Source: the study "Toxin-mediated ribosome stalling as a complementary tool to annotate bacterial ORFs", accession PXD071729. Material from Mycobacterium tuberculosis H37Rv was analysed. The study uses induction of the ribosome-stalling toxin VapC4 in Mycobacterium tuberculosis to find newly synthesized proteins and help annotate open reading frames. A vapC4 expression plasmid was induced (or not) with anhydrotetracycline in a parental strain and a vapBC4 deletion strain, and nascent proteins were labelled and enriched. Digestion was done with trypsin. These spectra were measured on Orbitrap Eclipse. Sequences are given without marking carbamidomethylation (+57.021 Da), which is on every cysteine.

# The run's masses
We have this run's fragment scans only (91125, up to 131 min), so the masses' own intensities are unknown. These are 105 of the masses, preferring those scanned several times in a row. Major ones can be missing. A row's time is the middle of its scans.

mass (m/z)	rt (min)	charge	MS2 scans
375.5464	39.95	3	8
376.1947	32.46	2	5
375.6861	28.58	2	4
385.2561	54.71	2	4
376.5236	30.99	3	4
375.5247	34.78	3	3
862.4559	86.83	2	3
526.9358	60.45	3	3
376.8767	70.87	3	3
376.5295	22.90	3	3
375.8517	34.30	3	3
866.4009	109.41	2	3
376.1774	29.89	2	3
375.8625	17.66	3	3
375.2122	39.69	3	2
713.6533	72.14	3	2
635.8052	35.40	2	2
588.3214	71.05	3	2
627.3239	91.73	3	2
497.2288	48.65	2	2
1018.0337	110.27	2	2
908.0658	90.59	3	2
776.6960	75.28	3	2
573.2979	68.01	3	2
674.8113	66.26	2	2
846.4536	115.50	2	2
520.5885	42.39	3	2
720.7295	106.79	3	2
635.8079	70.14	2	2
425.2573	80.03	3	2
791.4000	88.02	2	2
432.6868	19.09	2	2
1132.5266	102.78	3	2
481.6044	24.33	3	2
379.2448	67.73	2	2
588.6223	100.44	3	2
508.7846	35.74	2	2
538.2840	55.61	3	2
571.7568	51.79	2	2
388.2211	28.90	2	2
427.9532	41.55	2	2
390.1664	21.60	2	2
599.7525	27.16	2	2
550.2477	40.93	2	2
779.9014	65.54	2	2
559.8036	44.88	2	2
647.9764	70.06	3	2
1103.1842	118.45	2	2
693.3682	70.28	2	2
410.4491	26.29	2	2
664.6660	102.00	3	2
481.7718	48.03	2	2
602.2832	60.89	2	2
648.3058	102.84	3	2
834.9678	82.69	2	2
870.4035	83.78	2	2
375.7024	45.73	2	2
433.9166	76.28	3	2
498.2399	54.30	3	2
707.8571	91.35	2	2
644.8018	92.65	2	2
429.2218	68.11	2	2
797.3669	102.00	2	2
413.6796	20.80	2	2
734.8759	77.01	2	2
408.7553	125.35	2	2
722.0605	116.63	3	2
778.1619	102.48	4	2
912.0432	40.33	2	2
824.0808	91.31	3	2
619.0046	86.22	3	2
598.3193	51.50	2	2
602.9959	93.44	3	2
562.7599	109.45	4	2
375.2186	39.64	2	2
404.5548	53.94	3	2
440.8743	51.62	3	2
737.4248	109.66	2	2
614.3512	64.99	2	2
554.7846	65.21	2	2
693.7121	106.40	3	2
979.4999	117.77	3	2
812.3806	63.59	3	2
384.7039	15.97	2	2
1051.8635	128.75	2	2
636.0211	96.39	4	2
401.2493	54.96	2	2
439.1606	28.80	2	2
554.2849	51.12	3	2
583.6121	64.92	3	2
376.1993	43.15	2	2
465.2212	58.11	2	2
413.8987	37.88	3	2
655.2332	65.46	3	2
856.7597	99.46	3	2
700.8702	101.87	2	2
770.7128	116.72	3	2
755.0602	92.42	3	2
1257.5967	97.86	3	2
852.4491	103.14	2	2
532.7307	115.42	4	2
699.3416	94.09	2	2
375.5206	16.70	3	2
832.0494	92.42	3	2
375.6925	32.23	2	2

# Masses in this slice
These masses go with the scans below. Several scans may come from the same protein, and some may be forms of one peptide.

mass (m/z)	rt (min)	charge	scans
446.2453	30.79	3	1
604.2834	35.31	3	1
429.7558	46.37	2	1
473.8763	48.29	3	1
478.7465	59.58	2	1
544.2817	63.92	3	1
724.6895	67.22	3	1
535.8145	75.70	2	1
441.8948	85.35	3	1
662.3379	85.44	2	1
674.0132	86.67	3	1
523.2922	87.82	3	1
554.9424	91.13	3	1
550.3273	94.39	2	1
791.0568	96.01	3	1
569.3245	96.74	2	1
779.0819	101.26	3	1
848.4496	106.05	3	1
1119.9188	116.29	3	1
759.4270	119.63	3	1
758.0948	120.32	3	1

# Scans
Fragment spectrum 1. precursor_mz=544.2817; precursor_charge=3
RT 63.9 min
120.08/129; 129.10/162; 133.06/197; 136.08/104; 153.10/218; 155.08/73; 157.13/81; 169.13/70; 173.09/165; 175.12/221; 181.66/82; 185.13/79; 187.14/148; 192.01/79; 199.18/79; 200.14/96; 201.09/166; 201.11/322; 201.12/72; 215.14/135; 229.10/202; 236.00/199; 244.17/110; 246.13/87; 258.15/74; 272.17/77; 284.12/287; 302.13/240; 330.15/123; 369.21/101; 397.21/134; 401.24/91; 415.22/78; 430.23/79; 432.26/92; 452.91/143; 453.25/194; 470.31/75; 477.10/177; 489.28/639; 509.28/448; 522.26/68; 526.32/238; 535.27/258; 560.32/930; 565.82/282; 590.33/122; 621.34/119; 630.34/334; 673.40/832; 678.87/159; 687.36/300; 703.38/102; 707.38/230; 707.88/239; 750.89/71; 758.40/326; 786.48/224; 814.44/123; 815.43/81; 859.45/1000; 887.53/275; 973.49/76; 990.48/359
Putative peptide: ESGPELSEYPRPLR with an M+1 precursor, 0.99
Peaks accounted for: 136.08 (immonium Y), 175.12 (y1), 401.24 (y6++), 452.91 (y11+++), 453.25 (y11+++ iso1), 509.28 (y8++), 565.82 (y9++), 621.34 (y10-H2O++), 630.34 (y10++), 678.87 (y11++), 707.38 (y12++), 707.88 (y12++ iso1), 750.89 (y13++)

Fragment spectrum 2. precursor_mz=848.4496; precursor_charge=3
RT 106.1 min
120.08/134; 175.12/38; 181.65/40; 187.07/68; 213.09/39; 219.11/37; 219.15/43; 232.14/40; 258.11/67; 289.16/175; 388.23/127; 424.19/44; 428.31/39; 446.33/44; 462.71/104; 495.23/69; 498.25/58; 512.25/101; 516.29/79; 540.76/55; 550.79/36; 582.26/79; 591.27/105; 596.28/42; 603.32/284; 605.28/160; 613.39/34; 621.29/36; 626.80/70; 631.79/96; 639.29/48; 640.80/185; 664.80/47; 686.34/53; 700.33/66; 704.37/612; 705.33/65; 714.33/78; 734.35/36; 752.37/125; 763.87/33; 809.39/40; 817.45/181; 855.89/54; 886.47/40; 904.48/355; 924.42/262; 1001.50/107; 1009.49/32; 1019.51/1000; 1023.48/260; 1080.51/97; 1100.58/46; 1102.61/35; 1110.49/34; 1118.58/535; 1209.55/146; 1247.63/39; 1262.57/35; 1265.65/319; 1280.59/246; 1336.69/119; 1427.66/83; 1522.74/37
Putative peptide: no confident match
Several fragments fit a peptide of similar m/z: GTHQASGLGDVGEAFVDSLTSQVGGR/3 at m/z 849.08, with 175.12 (y1), 232.14 (y2), 289.16 (y3), 388.23 (y4), 424.19 (b4), 495.23 (b5), 516.29 (y5), 582.26 (b6), 603.32 (y6), 704.37 (y7), 752.37 (b8), 809.39 (b9), 817.45 (y8), 904.48 (y9), 924.42 (b10), 1019.51 (y10), 1023.48 (b11), 1080.51 (b12), 1118.58 (y11), 1209.55 (b13), 1265.65 (y12), 1280.59 (b14), 1336.69 (y13), 1427.66 (b15), 1522.74 (y15)

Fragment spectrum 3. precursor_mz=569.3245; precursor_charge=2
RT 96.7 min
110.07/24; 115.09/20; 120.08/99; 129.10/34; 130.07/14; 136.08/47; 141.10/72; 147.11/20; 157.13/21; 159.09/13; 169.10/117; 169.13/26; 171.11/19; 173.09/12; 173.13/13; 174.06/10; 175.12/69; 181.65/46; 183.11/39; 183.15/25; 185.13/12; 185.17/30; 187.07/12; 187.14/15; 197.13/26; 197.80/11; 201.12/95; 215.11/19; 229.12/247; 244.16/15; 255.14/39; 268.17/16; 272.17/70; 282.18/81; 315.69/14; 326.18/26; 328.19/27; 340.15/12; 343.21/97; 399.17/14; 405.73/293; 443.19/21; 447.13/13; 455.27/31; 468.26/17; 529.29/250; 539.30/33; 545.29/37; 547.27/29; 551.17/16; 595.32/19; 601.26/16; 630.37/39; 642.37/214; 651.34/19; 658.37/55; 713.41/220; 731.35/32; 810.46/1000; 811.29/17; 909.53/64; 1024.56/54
Putative peptide: LDVPALWAPR, 0.99
Peaks accounted for: 141.10 (internal PA-CO), 157.13 (internal AL-CO), 159.09 (immonium W), 169.10 (internal PA), 169.13 (internal VP-CO), 175.12 (y1), 185.13 (internal AL), 197.13 (internal VP), 201.12 (a2), 229.12 (b2), 255.14 (y2-NH3), 268.17 (internal VPA), 272.17 (y2), 282.18 (internal PAL), 328.19 (b3), 343.21 (y3), 405.73 (y7++), 455.27 (y8++), 468.26 (internal PALW), 529.29 (y4), 539.30 (internal PALWA), 642.37 (y5), 713.41 (y6), 810.46 (y7), 909.53 (y8), 1024.56 (y9)

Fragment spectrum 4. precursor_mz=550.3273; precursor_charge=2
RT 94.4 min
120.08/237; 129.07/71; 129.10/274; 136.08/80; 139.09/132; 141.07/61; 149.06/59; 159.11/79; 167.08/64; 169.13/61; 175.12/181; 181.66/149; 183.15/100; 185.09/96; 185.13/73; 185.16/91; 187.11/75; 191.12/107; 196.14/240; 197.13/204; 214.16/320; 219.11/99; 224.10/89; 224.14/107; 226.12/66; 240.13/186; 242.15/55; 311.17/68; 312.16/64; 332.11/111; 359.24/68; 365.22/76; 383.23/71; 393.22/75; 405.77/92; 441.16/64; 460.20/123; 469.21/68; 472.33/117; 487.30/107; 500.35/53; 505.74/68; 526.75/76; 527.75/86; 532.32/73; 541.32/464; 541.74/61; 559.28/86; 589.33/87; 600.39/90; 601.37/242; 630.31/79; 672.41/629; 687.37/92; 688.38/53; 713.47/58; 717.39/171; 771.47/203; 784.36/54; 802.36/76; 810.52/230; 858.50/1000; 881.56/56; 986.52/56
Putative peptide: QISVAELLAR, 0.99
Peaks accounted for: 159.11 (internal SV-CO), 175.12 (y1), 185.13 (internal LA), 187.11 (internal SV), 214.16 (a2), 224.14 (b2-H2O), 242.15 (b2), 311.17 (b3-H2O), 312.16 (b3-NH3), 359.24 (y3), 472.33 (y4), 541.32 (precursor-H2O++), 601.37 (y5), 672.41 (y6), 771.47 (y7), 858.50 (y8)

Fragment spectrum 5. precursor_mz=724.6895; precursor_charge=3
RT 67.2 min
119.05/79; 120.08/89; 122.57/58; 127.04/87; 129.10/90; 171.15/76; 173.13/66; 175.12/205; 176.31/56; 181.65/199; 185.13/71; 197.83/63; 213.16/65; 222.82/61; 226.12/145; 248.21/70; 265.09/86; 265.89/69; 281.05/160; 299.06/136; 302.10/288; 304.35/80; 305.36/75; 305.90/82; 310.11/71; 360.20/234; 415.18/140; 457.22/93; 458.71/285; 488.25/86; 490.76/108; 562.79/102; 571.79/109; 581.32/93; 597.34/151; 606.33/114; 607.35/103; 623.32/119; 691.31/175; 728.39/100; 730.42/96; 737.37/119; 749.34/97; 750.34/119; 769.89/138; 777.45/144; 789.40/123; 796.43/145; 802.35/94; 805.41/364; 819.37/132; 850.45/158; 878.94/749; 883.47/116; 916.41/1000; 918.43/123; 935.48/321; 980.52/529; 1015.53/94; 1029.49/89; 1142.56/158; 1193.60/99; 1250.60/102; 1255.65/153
Putative peptide: DGELFARPQQLPQTDDQGR with an M+1 precursor, 0.99
Peaks accounted for: 120.08 (immonium F), 175.12 (y1), 226.12 (internal PQ), 302.10 (b3), 360.20 (y3), 415.18 (b4), 457.22 (y4-H2O), 458.71 (y8++), 562.79 (b10-H2O++), 571.79 (b10++), 691.31 (y6), 769.89 (y13++), 789.40 (b7), 802.35 (y7-NH3), 805.41 (y14++), 819.37 (y7), 878.94 (y15++), 916.41 (y8), 935.48 (y16++), 1029.49 (y9), 1142.56 (b10), 1255.65 (b11)

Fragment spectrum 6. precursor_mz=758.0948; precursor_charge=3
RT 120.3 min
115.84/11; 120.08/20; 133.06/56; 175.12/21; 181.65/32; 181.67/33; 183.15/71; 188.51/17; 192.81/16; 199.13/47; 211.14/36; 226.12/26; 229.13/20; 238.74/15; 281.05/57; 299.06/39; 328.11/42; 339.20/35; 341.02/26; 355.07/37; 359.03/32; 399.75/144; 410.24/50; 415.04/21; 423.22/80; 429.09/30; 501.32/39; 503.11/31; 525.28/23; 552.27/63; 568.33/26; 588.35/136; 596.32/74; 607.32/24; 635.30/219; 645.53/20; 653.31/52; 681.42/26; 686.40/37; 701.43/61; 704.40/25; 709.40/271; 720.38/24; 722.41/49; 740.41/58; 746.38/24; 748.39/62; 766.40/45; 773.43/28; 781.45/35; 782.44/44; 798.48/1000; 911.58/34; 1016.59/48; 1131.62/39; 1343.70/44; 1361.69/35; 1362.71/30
Putative peptide: APQLWLPPLDETIPLSAALAR, 0.99
Peaks accounted for: 175.12 (y1), 183.15 (internal LP-CO), 211.14 (internal LP), 226.12 (internal PQ), 229.13 (y2-NH3), 339.20 (internal PQL), 399.75 (y8++), 410.24 (b4), 423.22 (internal PPLD), 501.32 (y5), 525.28 (internal PQLW), 552.27 (internal PPLDE), 568.33 (a5), 588.35 (y6), 596.32 (b5), 653.31 (internal PPLDET), 701.43 (y7), 709.40 (b6), 773.43 (y15-H2O++), 781.45 (y8-NH3), 782.44 (y15++), 798.48 (y8), 911.58 (y9), 1016.59 (b9), 1131.62 (b10), 1343.70 (b12-H2O)

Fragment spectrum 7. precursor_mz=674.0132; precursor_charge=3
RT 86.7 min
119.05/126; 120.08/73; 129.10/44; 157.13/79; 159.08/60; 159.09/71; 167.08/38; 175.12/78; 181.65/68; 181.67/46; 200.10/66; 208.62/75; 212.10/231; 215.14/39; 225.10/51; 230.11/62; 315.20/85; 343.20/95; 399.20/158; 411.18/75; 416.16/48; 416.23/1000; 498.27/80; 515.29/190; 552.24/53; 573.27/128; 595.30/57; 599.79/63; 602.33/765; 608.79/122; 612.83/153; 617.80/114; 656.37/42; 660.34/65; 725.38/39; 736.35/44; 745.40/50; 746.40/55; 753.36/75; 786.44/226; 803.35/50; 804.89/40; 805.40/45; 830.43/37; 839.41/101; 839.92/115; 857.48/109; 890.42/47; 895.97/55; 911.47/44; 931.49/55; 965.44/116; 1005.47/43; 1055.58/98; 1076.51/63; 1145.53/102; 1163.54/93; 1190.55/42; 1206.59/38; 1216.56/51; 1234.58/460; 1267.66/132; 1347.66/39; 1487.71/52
Putative peptide: ASALWSHPDPTALASVPGSR, 0.99
Peaks accounted for: 159.08 (b2), 159.09 (immonium W), 175.12 (y1), 200.10 (y4-NH3++), 208.62 (y4++), 212.10 (b3-H2O), 225.10 (internal SH), 230.11 (b3), 315.20 (a4), 343.20 (b4), 399.20 (y4-NH3), 411.18 (internal WSH), 416.23 (y4), 498.27 (y5-NH3), 515.29 (y5), 573.27 (b11-H2O++), 602.33 (y6), 608.79 (b12-H2O++), 617.80 (b12++), 753.36 (b7), 786.44 (y8), 830.43 (y16-H2O++), 839.41 (y16++), 857.48 (y9), 895.97 (y17++), 931.49 (y18++), 965.44 (b9), 1055.58 (y11), 1145.53 (b11-H2O), 1163.54 (b11), 1206.59 (a12), 1216.56 (b12-H2O), 1234.58 (b12), 1267.66 (y13), 1347.66 (b13), 1487.71 (b15-H2O)

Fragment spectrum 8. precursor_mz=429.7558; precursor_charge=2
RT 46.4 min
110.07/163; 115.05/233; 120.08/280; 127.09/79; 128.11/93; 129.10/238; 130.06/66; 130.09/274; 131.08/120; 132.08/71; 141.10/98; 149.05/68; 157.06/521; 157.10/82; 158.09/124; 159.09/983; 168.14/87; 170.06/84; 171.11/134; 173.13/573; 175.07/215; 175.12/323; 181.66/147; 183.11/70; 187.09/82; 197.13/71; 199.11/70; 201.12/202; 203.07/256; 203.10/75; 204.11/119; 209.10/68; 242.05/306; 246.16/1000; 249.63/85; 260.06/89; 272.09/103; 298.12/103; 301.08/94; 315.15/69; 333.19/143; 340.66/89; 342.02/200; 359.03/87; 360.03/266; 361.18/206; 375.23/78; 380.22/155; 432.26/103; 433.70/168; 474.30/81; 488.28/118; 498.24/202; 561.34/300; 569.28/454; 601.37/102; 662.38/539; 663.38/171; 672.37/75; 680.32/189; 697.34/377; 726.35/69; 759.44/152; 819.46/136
Putative peptide: VPTSVLSR, 0.90
Peaks accounted for: 158.09 (y1-NH3), 175.12 (y1), 197.13 (b2), 375.23 (y3), 380.22 (y7++), 474.30 (y4), 561.34 (y5), 662.38 (y6), 759.44 (y7)
Looks chimeric with: SDSLWQAHDAR/3 at m/z 429.20, with 203.07 (b2), 246.16 (y2), 361.18 (y3), 498.24 (y4), 569.28 (y5), 697.34 (y6)

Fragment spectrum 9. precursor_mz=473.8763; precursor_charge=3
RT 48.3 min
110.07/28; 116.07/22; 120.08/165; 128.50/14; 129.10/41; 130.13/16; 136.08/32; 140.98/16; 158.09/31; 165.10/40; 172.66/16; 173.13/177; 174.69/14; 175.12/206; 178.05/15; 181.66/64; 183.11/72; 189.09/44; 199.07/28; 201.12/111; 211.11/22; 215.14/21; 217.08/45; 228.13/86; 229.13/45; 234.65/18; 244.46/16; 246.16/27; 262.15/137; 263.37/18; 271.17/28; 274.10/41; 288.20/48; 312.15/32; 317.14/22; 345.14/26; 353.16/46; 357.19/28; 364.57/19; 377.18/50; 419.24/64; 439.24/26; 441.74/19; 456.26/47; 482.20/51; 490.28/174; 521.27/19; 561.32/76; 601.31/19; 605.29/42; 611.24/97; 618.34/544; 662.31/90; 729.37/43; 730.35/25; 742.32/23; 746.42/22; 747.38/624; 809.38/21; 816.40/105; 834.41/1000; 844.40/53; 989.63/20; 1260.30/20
Putative peptide: HSGAEEFGDIDSR, 0.99
Peaks accounted for: 110.07 (immonium H), 120.08 (immonium F), 158.09 (y1-NH3), 175.12 (y1), 262.15 (y2), 353.16 (b4), 377.18 (y3), 482.20 (b5), 605.29 (y5), 611.24 (b6), 662.31 (y6), 809.38 (y7)
Looks chimeric with: ISEGAAMIR/2 at m/z 474.25, with 201.12 (b2), 288.20 (y2), 419.24 (y3), 490.28 (y4), 561.32 (y5), 618.34 (y6), 747.38 (y7), 834.41 (y8)

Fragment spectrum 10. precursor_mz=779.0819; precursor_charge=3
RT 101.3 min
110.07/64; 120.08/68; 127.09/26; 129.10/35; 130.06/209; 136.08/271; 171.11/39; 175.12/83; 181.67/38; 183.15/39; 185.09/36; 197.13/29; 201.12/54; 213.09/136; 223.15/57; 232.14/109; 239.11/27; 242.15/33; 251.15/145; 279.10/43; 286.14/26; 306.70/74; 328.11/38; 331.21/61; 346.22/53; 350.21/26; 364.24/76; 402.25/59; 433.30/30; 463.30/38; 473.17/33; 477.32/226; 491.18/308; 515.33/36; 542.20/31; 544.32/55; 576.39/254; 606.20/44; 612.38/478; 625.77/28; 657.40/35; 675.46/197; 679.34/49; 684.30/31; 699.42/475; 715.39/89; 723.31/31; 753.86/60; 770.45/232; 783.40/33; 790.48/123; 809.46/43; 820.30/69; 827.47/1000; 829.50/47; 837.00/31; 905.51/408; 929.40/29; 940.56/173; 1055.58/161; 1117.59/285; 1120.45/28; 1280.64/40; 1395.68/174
Putative peptide: HLLIVVDDPDYDLGASPLAVGR, 0.99
Peaks accounted for: 110.07 (immonium H), 136.08 (immonium Y), 171.11 (internal LG), 175.12 (y1), 185.09 (internal SP), 213.09 (internal DP), 223.15 (a2), 232.14 (y2), 242.15 (internal LGA), 251.15 (b2), 279.10 (internal DY), 286.14 (internal DLG), 306.70 (y6++), 328.11 (internal DDP), 331.21 (y3), 346.22 (b3-H2O), 350.21 (y7++), 364.24 (b3), 402.25 (y4), 477.32 (b4), 491.18 (internal DPDY), 515.33 (y5), 576.39 (b5), 612.38 (y6), 675.46 (b6), 699.42 (y7), 770.45 (y8), 783.40 (b14++), 790.48 (b7), 809.46 (y9-H2O), 827.47 (y9), 905.51 (b8), 940.56 (y10), 1055.58 (y11), 1117.59 (b10), 1280.64 (b11), 1395.68 (b12)

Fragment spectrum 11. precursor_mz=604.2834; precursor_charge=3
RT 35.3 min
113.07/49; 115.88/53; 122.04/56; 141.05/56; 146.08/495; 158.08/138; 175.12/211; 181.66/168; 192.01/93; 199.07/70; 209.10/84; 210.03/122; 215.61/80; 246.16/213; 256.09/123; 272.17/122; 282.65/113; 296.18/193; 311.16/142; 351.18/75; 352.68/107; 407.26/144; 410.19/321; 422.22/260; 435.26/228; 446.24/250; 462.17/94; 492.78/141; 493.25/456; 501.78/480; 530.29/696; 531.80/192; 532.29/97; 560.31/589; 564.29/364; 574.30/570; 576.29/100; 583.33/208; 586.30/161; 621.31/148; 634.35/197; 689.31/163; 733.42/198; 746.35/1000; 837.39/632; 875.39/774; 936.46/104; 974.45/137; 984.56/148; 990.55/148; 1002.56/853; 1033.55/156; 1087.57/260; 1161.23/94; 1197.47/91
Putative peptide: HAAAAAAGTDVEGDGAAEAR, 0.99
Peaks accounted for: 175.12 (y1), 209.10 (b2), 246.16 (y2), 282.65 (b7++), 311.16 (b8++), 351.18 (b4), 352.68 (b9-H2O++), 410.19 (b10-H2O++), 422.22 (b5), 446.24 (y4), 493.25 (b6), 564.29 (b7), 574.30 (y6), 621.31 (b8), 746.35 (y8), 837.39 (b10), 875.39 (y9), 936.46 (b11), 974.45 (y10)

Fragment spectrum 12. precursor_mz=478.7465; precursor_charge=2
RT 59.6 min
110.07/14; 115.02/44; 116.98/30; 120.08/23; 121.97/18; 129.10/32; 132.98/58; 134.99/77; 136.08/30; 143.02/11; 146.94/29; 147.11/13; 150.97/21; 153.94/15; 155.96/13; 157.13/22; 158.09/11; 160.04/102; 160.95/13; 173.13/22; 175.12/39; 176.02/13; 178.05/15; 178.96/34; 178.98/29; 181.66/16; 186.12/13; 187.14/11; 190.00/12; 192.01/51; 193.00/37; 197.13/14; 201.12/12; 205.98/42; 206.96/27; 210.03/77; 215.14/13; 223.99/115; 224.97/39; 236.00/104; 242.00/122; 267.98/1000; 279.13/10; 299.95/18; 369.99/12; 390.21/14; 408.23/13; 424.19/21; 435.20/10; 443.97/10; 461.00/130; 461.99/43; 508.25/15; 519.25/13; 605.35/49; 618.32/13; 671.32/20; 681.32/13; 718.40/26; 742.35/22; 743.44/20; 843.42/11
Putative peptide: LTAYFGER, 0.90
Peaks accounted for: 120.08 (immonium F), 136.08 (immonium Y), 158.09 (y1-NH3), 175.12 (y1), 187.14 (a2), 197.13 (b2-H2O), 215.14 (b2), 508.25 (y4), 671.32 (y5), 742.35 (y6)

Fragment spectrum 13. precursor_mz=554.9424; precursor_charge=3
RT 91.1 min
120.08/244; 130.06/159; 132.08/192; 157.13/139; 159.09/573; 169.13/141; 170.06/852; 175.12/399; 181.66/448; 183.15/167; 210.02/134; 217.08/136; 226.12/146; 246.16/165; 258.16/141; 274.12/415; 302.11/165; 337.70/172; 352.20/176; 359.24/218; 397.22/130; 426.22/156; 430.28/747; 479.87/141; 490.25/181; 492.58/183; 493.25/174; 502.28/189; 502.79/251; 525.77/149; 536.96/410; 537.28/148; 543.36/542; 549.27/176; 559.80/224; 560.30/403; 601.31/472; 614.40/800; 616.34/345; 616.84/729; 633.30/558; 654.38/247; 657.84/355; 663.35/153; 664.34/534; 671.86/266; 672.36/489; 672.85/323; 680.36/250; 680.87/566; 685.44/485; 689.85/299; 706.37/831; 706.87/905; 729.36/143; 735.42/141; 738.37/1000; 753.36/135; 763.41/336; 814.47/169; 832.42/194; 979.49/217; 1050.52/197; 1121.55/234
Putative peptide: WPLGEIDRPFEM[Oxidation]R with an M+1 precursor, 0.75
Peaks accounted for: 120.08 (immonium F), 159.09 (immonium W), 175.12 (y1), 258.16 (y2-CH4SO), 397.22 (b3), 426.22 (y6++), 492.58 (y12+++), 601.31 (y10-CH4SO++), 633.30 (y10++), 657.84 (y11-CH4SO++), 689.85 (y11++), 706.37 (y12-CH4SO++), 706.87 (y12-CH4SO++ iso1), 729.36 (y12-H2O++), 738.37 (y12++)

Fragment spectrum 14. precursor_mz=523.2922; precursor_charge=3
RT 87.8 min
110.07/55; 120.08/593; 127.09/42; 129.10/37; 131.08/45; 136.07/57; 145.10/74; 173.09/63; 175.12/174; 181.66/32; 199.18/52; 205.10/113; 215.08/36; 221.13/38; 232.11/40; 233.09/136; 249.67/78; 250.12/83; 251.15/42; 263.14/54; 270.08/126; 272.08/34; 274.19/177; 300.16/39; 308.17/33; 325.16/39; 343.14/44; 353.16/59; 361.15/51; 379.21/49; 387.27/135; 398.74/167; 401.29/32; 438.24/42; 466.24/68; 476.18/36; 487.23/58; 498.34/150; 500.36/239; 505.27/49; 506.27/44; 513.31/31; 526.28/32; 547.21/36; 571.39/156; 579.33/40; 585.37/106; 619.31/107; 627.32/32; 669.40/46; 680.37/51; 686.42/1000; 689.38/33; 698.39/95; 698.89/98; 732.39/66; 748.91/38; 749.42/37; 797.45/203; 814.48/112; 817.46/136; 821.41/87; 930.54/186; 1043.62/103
Putative peptide: ATGSAHLLMTSPLLR, 0.99
Peaks accounted for: 110.07 (immonium H), 145.10 (a2), 173.09 (b2), 175.12 (y1), 249.67 (y4++), 353.16 (internal GSAH), 401.29 (y3), 498.34 (y4), 513.31 (y9-H2O++), 585.37 (y5), 669.40 (y6-NH3), 686.42 (y6), 689.38 (y13-H2O++), 698.39 (y13++), 698.89 (y13++ iso1), 748.91 (y14++), 817.46 (y7), 930.54 (y8), 1043.62 (y9)

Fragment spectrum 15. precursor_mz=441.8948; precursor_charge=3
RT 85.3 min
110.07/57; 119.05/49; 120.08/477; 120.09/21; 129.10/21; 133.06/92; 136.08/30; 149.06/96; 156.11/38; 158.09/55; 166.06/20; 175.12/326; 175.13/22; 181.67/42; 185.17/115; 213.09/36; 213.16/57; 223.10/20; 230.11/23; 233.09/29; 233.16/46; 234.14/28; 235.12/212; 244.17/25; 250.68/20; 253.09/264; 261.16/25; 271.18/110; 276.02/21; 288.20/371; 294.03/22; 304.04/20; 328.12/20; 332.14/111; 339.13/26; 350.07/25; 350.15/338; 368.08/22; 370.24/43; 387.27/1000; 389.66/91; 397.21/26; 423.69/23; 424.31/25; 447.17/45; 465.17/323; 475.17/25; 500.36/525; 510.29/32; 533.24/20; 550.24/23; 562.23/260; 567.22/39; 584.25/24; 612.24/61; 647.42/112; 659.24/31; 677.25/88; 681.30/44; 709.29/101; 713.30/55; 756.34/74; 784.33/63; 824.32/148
Putative peptide: DPHDPDFLVLR, 0.99
Peaks accounted for: 110.07 (immonium H), 120.08 (immonium F), 158.09 (y1-NH3), 175.12 (y1), 185.17 (internal LV-CO), 213.09 (b2), 213.16 (internal LV), 233.09 (b4++), 233.16 (internal FL-CO), 235.12 (internal PH), 250.68 (y4++), 253.09 (internal HD), 261.16 (internal FL), 271.18 (y2-NH3), 288.20 (y2), 328.12 (internal DPD), 332.14 (b3-H2O), 339.13 (b6++), 350.15 (b3), 370.24 (y3-NH3), 387.27 (y3), 447.17 (b4-H2O), 465.17 (b4), 500.36 (y4), 562.23 (b5), 647.42 (y5), 659.24 (b6-H2O), 677.25 (b6), 709.29 (internal PHDPDF), 824.32 (b7)

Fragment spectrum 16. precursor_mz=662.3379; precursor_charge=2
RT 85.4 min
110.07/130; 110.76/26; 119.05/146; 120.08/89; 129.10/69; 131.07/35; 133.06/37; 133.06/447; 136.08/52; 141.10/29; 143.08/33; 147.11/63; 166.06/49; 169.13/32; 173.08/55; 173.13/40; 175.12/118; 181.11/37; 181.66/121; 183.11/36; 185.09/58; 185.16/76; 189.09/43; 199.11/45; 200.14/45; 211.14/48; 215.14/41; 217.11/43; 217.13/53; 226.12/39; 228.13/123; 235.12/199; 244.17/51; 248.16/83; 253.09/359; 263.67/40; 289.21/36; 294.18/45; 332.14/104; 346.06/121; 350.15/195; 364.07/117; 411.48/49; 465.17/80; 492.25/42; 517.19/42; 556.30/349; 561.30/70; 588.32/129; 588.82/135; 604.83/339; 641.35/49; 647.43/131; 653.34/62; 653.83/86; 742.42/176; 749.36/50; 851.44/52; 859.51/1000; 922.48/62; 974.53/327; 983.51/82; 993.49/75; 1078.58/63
Same neutral mass as scan 15, at another charge and at about the same time. The peaks in common include that scan's b3, b4, y1 and y5.
Putative peptide: DPHDPDFLVLR, 0.99
Peaks accounted for: 110.07 (immonium H), 120.08 (immonium F), 175.12 (y1), 185.09 (a2), 235.12 (internal PH), 253.09 (internal HD), 332.14 (b3-H2O), 350.15 (b3), 465.17 (b4), 556.30 (y9++), 604.83 (y10++), 647.43 (y5), 653.34 (precursor-H2O++), 653.83 (precursor-NH3++), 859.51 (y7), 974.53 (y8)

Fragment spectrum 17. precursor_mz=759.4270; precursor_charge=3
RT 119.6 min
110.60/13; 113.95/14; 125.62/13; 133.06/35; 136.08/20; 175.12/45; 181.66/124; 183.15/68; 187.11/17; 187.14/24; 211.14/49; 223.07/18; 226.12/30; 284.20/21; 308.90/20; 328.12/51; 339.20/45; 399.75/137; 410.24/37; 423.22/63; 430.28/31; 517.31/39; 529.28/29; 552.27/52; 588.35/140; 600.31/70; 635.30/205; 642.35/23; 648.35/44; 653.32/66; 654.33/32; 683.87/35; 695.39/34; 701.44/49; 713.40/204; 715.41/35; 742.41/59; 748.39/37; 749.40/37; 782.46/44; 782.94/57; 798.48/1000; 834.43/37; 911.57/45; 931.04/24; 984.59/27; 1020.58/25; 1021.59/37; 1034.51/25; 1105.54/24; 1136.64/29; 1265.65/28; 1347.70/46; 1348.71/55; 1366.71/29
Compared with scan 6, the neutral mass is about 4.00 Da heavier. The peaks in common include that scan's b4, y1, y6, y8, y8++ and y9. Shifted by that mass: that scan's b5 to 600.31, b6 to 713.40.
Putative peptide: APQLW[Trp->Kynurenin]LPPLDETIPLSAALAR, 0.90
Peaks accounted for: 175.12 (y1), 183.15 (internal LP-CO), 211.14 (internal LP), 226.12 (internal PQ), 339.20 (internal PQL), 399.75 (y8++), 410.24 (b4), 423.22 (internal PPLD), 430.28 (y4), 552.27 (internal PPLDE), 588.35 (y6), 600.31 (b5), 653.32 (internal PPLDET), 695.39 (b6-H2O), 713.40 (b6), 798.48 (y8), 911.57 (y9), 1347.70 (b12-H2O), 1348.71 (b12-H2O iso1)

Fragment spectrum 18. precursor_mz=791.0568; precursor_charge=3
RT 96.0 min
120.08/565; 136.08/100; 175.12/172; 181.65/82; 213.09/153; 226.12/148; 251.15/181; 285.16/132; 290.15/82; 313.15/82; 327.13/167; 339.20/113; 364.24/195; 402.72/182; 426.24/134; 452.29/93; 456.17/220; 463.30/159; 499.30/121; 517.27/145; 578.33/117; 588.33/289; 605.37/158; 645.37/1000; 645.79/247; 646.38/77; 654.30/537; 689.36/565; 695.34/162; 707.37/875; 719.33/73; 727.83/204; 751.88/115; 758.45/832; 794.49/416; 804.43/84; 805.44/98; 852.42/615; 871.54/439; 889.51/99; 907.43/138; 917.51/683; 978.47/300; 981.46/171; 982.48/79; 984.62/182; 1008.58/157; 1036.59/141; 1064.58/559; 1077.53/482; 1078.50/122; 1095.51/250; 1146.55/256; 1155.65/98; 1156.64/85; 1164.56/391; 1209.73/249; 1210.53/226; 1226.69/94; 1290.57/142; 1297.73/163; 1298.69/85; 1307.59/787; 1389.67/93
Putative peptide: LHLVDEPLFPDNEYTANIDR, 0.99
Peaks accounted for: 120.08 (immonium F), 136.08 (immonium Y), 175.12 (y1), 213.09 (internal PD), 251.15 (b2), 290.15 (y2), 327.13 (internal PDN), 364.24 (b3), 402.72 (b7++), 456.17 (internal PDNE), 463.30 (b4), 517.27 (y4), 578.33 (b5), 654.30 (y11++), 689.36 (y6), 707.37 (b6), 727.83 (y12++), 804.43 (b7), 852.42 (y7), 889.51 (a8), 917.51 (b8), 981.46 (y8), 1036.59 (a9), 1064.58 (b9), 1095.51 (y9), 1210.53 (y10), 1290.57 (y11-NH3), 1307.59 (y11)
Looks chimeric with: GEQLVHDGAAVSPGALLIGGTVVGR/3 at m/z 791.77, with 645.37 (y7), 758.45 (y8), 871.54 (y9), 907.43 (b9), 978.47 (b10), 984.62 (y10), 1077.53 (b11), 1164.56 (b12), 1209.73 (y13)

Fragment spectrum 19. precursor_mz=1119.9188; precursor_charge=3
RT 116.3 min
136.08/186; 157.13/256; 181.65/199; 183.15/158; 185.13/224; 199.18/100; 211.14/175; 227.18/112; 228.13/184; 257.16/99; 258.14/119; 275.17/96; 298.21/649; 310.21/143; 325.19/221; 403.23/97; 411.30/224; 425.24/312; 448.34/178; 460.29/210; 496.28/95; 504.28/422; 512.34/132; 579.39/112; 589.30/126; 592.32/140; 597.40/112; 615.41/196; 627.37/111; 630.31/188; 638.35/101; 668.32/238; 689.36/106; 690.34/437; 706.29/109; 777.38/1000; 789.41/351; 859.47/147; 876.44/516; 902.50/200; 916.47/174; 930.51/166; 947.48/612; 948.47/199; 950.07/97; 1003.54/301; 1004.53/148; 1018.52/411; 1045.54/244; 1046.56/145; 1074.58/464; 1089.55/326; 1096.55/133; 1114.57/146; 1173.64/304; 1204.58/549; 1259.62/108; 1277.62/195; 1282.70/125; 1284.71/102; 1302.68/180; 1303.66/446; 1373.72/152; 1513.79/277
Putative peptide: AILLTDSDSPTYVQLINPLVDAAAVSGETQQK, 0.99
Peaks accounted for: 136.08 (immonium Y), 157.13 (a2), 183.15 (internal PL-CO), 185.13 (b2), 199.18 (internal IL-CO), 211.14 (internal PL), 227.18 (internal IL), 228.13 (internal VQ), 257.16 (y2-H2O), 258.14 (y2-NH3), 275.17 (y2), 298.21 (b3), 310.21 (internal PLV), 325.19 (internal INP), 403.23 (y3), 411.30 (b4), 425.24 (internal PLVD), 496.28 (internal PLVDA), 504.28 (y4), 512.34 (b5), 589.30 (internal PTYVQ), 627.37 (b6), 690.34 (y6), 777.38 (y7), 876.44 (y8), 916.47 (b9), 947.48 (y9), 1018.52 (y10), 1089.55 (y11), 1096.55 (b11-H2O), 1114.57 (b11), 1204.58 (y12), 1259.62 (b12-H2O), 1277.62 (b12), 1303.66 (y13), 1513.79 (y15)
Looks chimeric with: VLHQNPAVADPM[Oxidation]GAAFDYAAEVATIDVDALTR/3 at m/z 1119.89, with 460.29 (y4), 592.32 (b5), 789.41 (y7), 859.47 (b8), 902.50 (y8), 1003.54 (y9), 1045.54 (b10), 1074.58 (y10), 1173.64 (y11), 1373.72 (y13)

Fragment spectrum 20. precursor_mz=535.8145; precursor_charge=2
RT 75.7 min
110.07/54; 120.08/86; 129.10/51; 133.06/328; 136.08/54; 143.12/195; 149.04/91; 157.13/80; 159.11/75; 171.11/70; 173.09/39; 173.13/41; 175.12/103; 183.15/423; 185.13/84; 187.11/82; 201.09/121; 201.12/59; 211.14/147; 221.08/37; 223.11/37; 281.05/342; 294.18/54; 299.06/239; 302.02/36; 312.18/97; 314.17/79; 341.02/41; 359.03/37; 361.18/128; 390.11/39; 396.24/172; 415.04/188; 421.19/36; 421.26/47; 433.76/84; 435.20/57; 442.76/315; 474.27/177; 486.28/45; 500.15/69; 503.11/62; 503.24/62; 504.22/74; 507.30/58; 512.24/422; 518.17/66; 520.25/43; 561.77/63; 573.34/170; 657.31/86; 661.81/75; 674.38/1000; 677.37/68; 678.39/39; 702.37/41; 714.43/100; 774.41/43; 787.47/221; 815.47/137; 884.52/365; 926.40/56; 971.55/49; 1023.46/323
Putative peptide: VSPITVLGER, 0.99
Peaks accounted for: 159.11 (a2), 175.12 (y1), 187.11 (b2), 361.18 (y3), 433.76 (y8-H2O++), 442.76 (y8++), 474.27 (y4), 486.28 (y9++), 573.34 (y5), 674.38 (y6), 787.47 (y7), 884.52 (y8), 971.55 (y9)

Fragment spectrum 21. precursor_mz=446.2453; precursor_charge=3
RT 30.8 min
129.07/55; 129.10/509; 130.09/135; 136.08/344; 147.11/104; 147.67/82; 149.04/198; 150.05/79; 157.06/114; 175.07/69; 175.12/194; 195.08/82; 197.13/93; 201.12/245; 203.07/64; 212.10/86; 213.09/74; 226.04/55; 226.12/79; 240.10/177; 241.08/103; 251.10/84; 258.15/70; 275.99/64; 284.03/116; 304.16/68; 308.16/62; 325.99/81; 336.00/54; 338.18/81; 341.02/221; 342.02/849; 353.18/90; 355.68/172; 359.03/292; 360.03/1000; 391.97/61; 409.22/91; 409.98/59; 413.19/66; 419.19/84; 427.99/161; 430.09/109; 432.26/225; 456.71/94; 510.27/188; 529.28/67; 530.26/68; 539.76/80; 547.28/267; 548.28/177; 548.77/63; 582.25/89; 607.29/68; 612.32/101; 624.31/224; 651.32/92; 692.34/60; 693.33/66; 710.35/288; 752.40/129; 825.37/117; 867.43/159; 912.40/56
Putative peptide: IKDIDKNTAYR, 0.99
Peaks accounted for: 136.08 (immonium Y), 175.12 (y1), 338.18 (y2), 409.22 (y3), 510.27 (y4), 539.76 (y9-NH3++), 548.28 (y9++), 607.29 (y5-NH3), 612.32 (y10++), 624.31 (y5), 752.40 (y6), 867.43 (y7)

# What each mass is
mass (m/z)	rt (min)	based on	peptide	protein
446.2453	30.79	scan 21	IKDIDKNTAYR	eccC3
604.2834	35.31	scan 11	HAAAAAAGTDVEGDGAAEAR	Rv0497
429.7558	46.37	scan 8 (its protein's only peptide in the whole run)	VPTSVLSR	mog (rests on one peptide)
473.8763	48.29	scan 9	HSGAEEFGDIDSR	DUF190 domain-containing protein (P95087)
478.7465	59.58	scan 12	LTAYFGER	DUF190 domain-containing protein (P95087)
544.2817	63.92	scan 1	ESGPELSEYPRPLR with an M+1 precursor	Rv0497
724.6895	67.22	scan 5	DGELFARPQQLPQTDDQGR with an M+1 precursor	DUF190 domain-containing protein (P95087)
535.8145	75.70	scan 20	VSPITVLGER	eccC3
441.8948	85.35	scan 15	DPHDPDFLVLR	eccC3
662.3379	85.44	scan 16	DPHDPDFLVLR	eccC3
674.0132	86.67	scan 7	ASALWSHPDPTALASVPGSR	eccC3
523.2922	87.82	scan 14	ATGSAHLLMTSPLLR	eccC3
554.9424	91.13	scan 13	WPLGEIDRPFEM[Oxidation]R with an M+1 precursor (uncertain)	eccC3, if the peptide is right
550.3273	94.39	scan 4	QISVAELLAR	Rv0497
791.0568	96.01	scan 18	LHLVDEPLFPDNEYTANIDR	eccC3
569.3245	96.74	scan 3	LDVPALWAPR	eccC3
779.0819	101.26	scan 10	HLLIVVDDPDYDLGASPLAVGR	eccC3
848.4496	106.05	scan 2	unknown	-
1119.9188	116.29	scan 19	AILLTDSDSPTYVQLINPLVDAAAVSGETQQK	eccC3
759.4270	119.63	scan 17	APQLW[Trp->Kynurenin]LPPLDETIPLSAALAR	eccC3
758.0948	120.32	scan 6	APQLWLPPLDETIPLSAALAR	eccC3

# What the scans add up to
- Scans 1, 4 and 11: 3 peptides of Uncharacterized protein Rv0497 (Rv0497, P9WKU3). These scans cover residues 15-24, 125-138 and 196-215 of its 310 residues.
- Scans 3, 6, 7, 10, 14, 15, 16, 17, 18, 19, 20 and 21: 10 peptides of ESX-3 secretion system protein EccC3 (eccC3, P9WNA9). These scans cover residues 124-143, 149-159, 212-221, 313-334, 431-440, 640-650, 768-788, 1142-1161, 1246-1260 and 1295-1326 of its 1330 residues. Scan 13 may belong here too.
- Scans 5, 9 and 12: 3 peptides of DUF190 domain-containing protein (Rv3071, P95087). These scans cover residues 8-15, 109-121 and 225-243 of its 369 residues.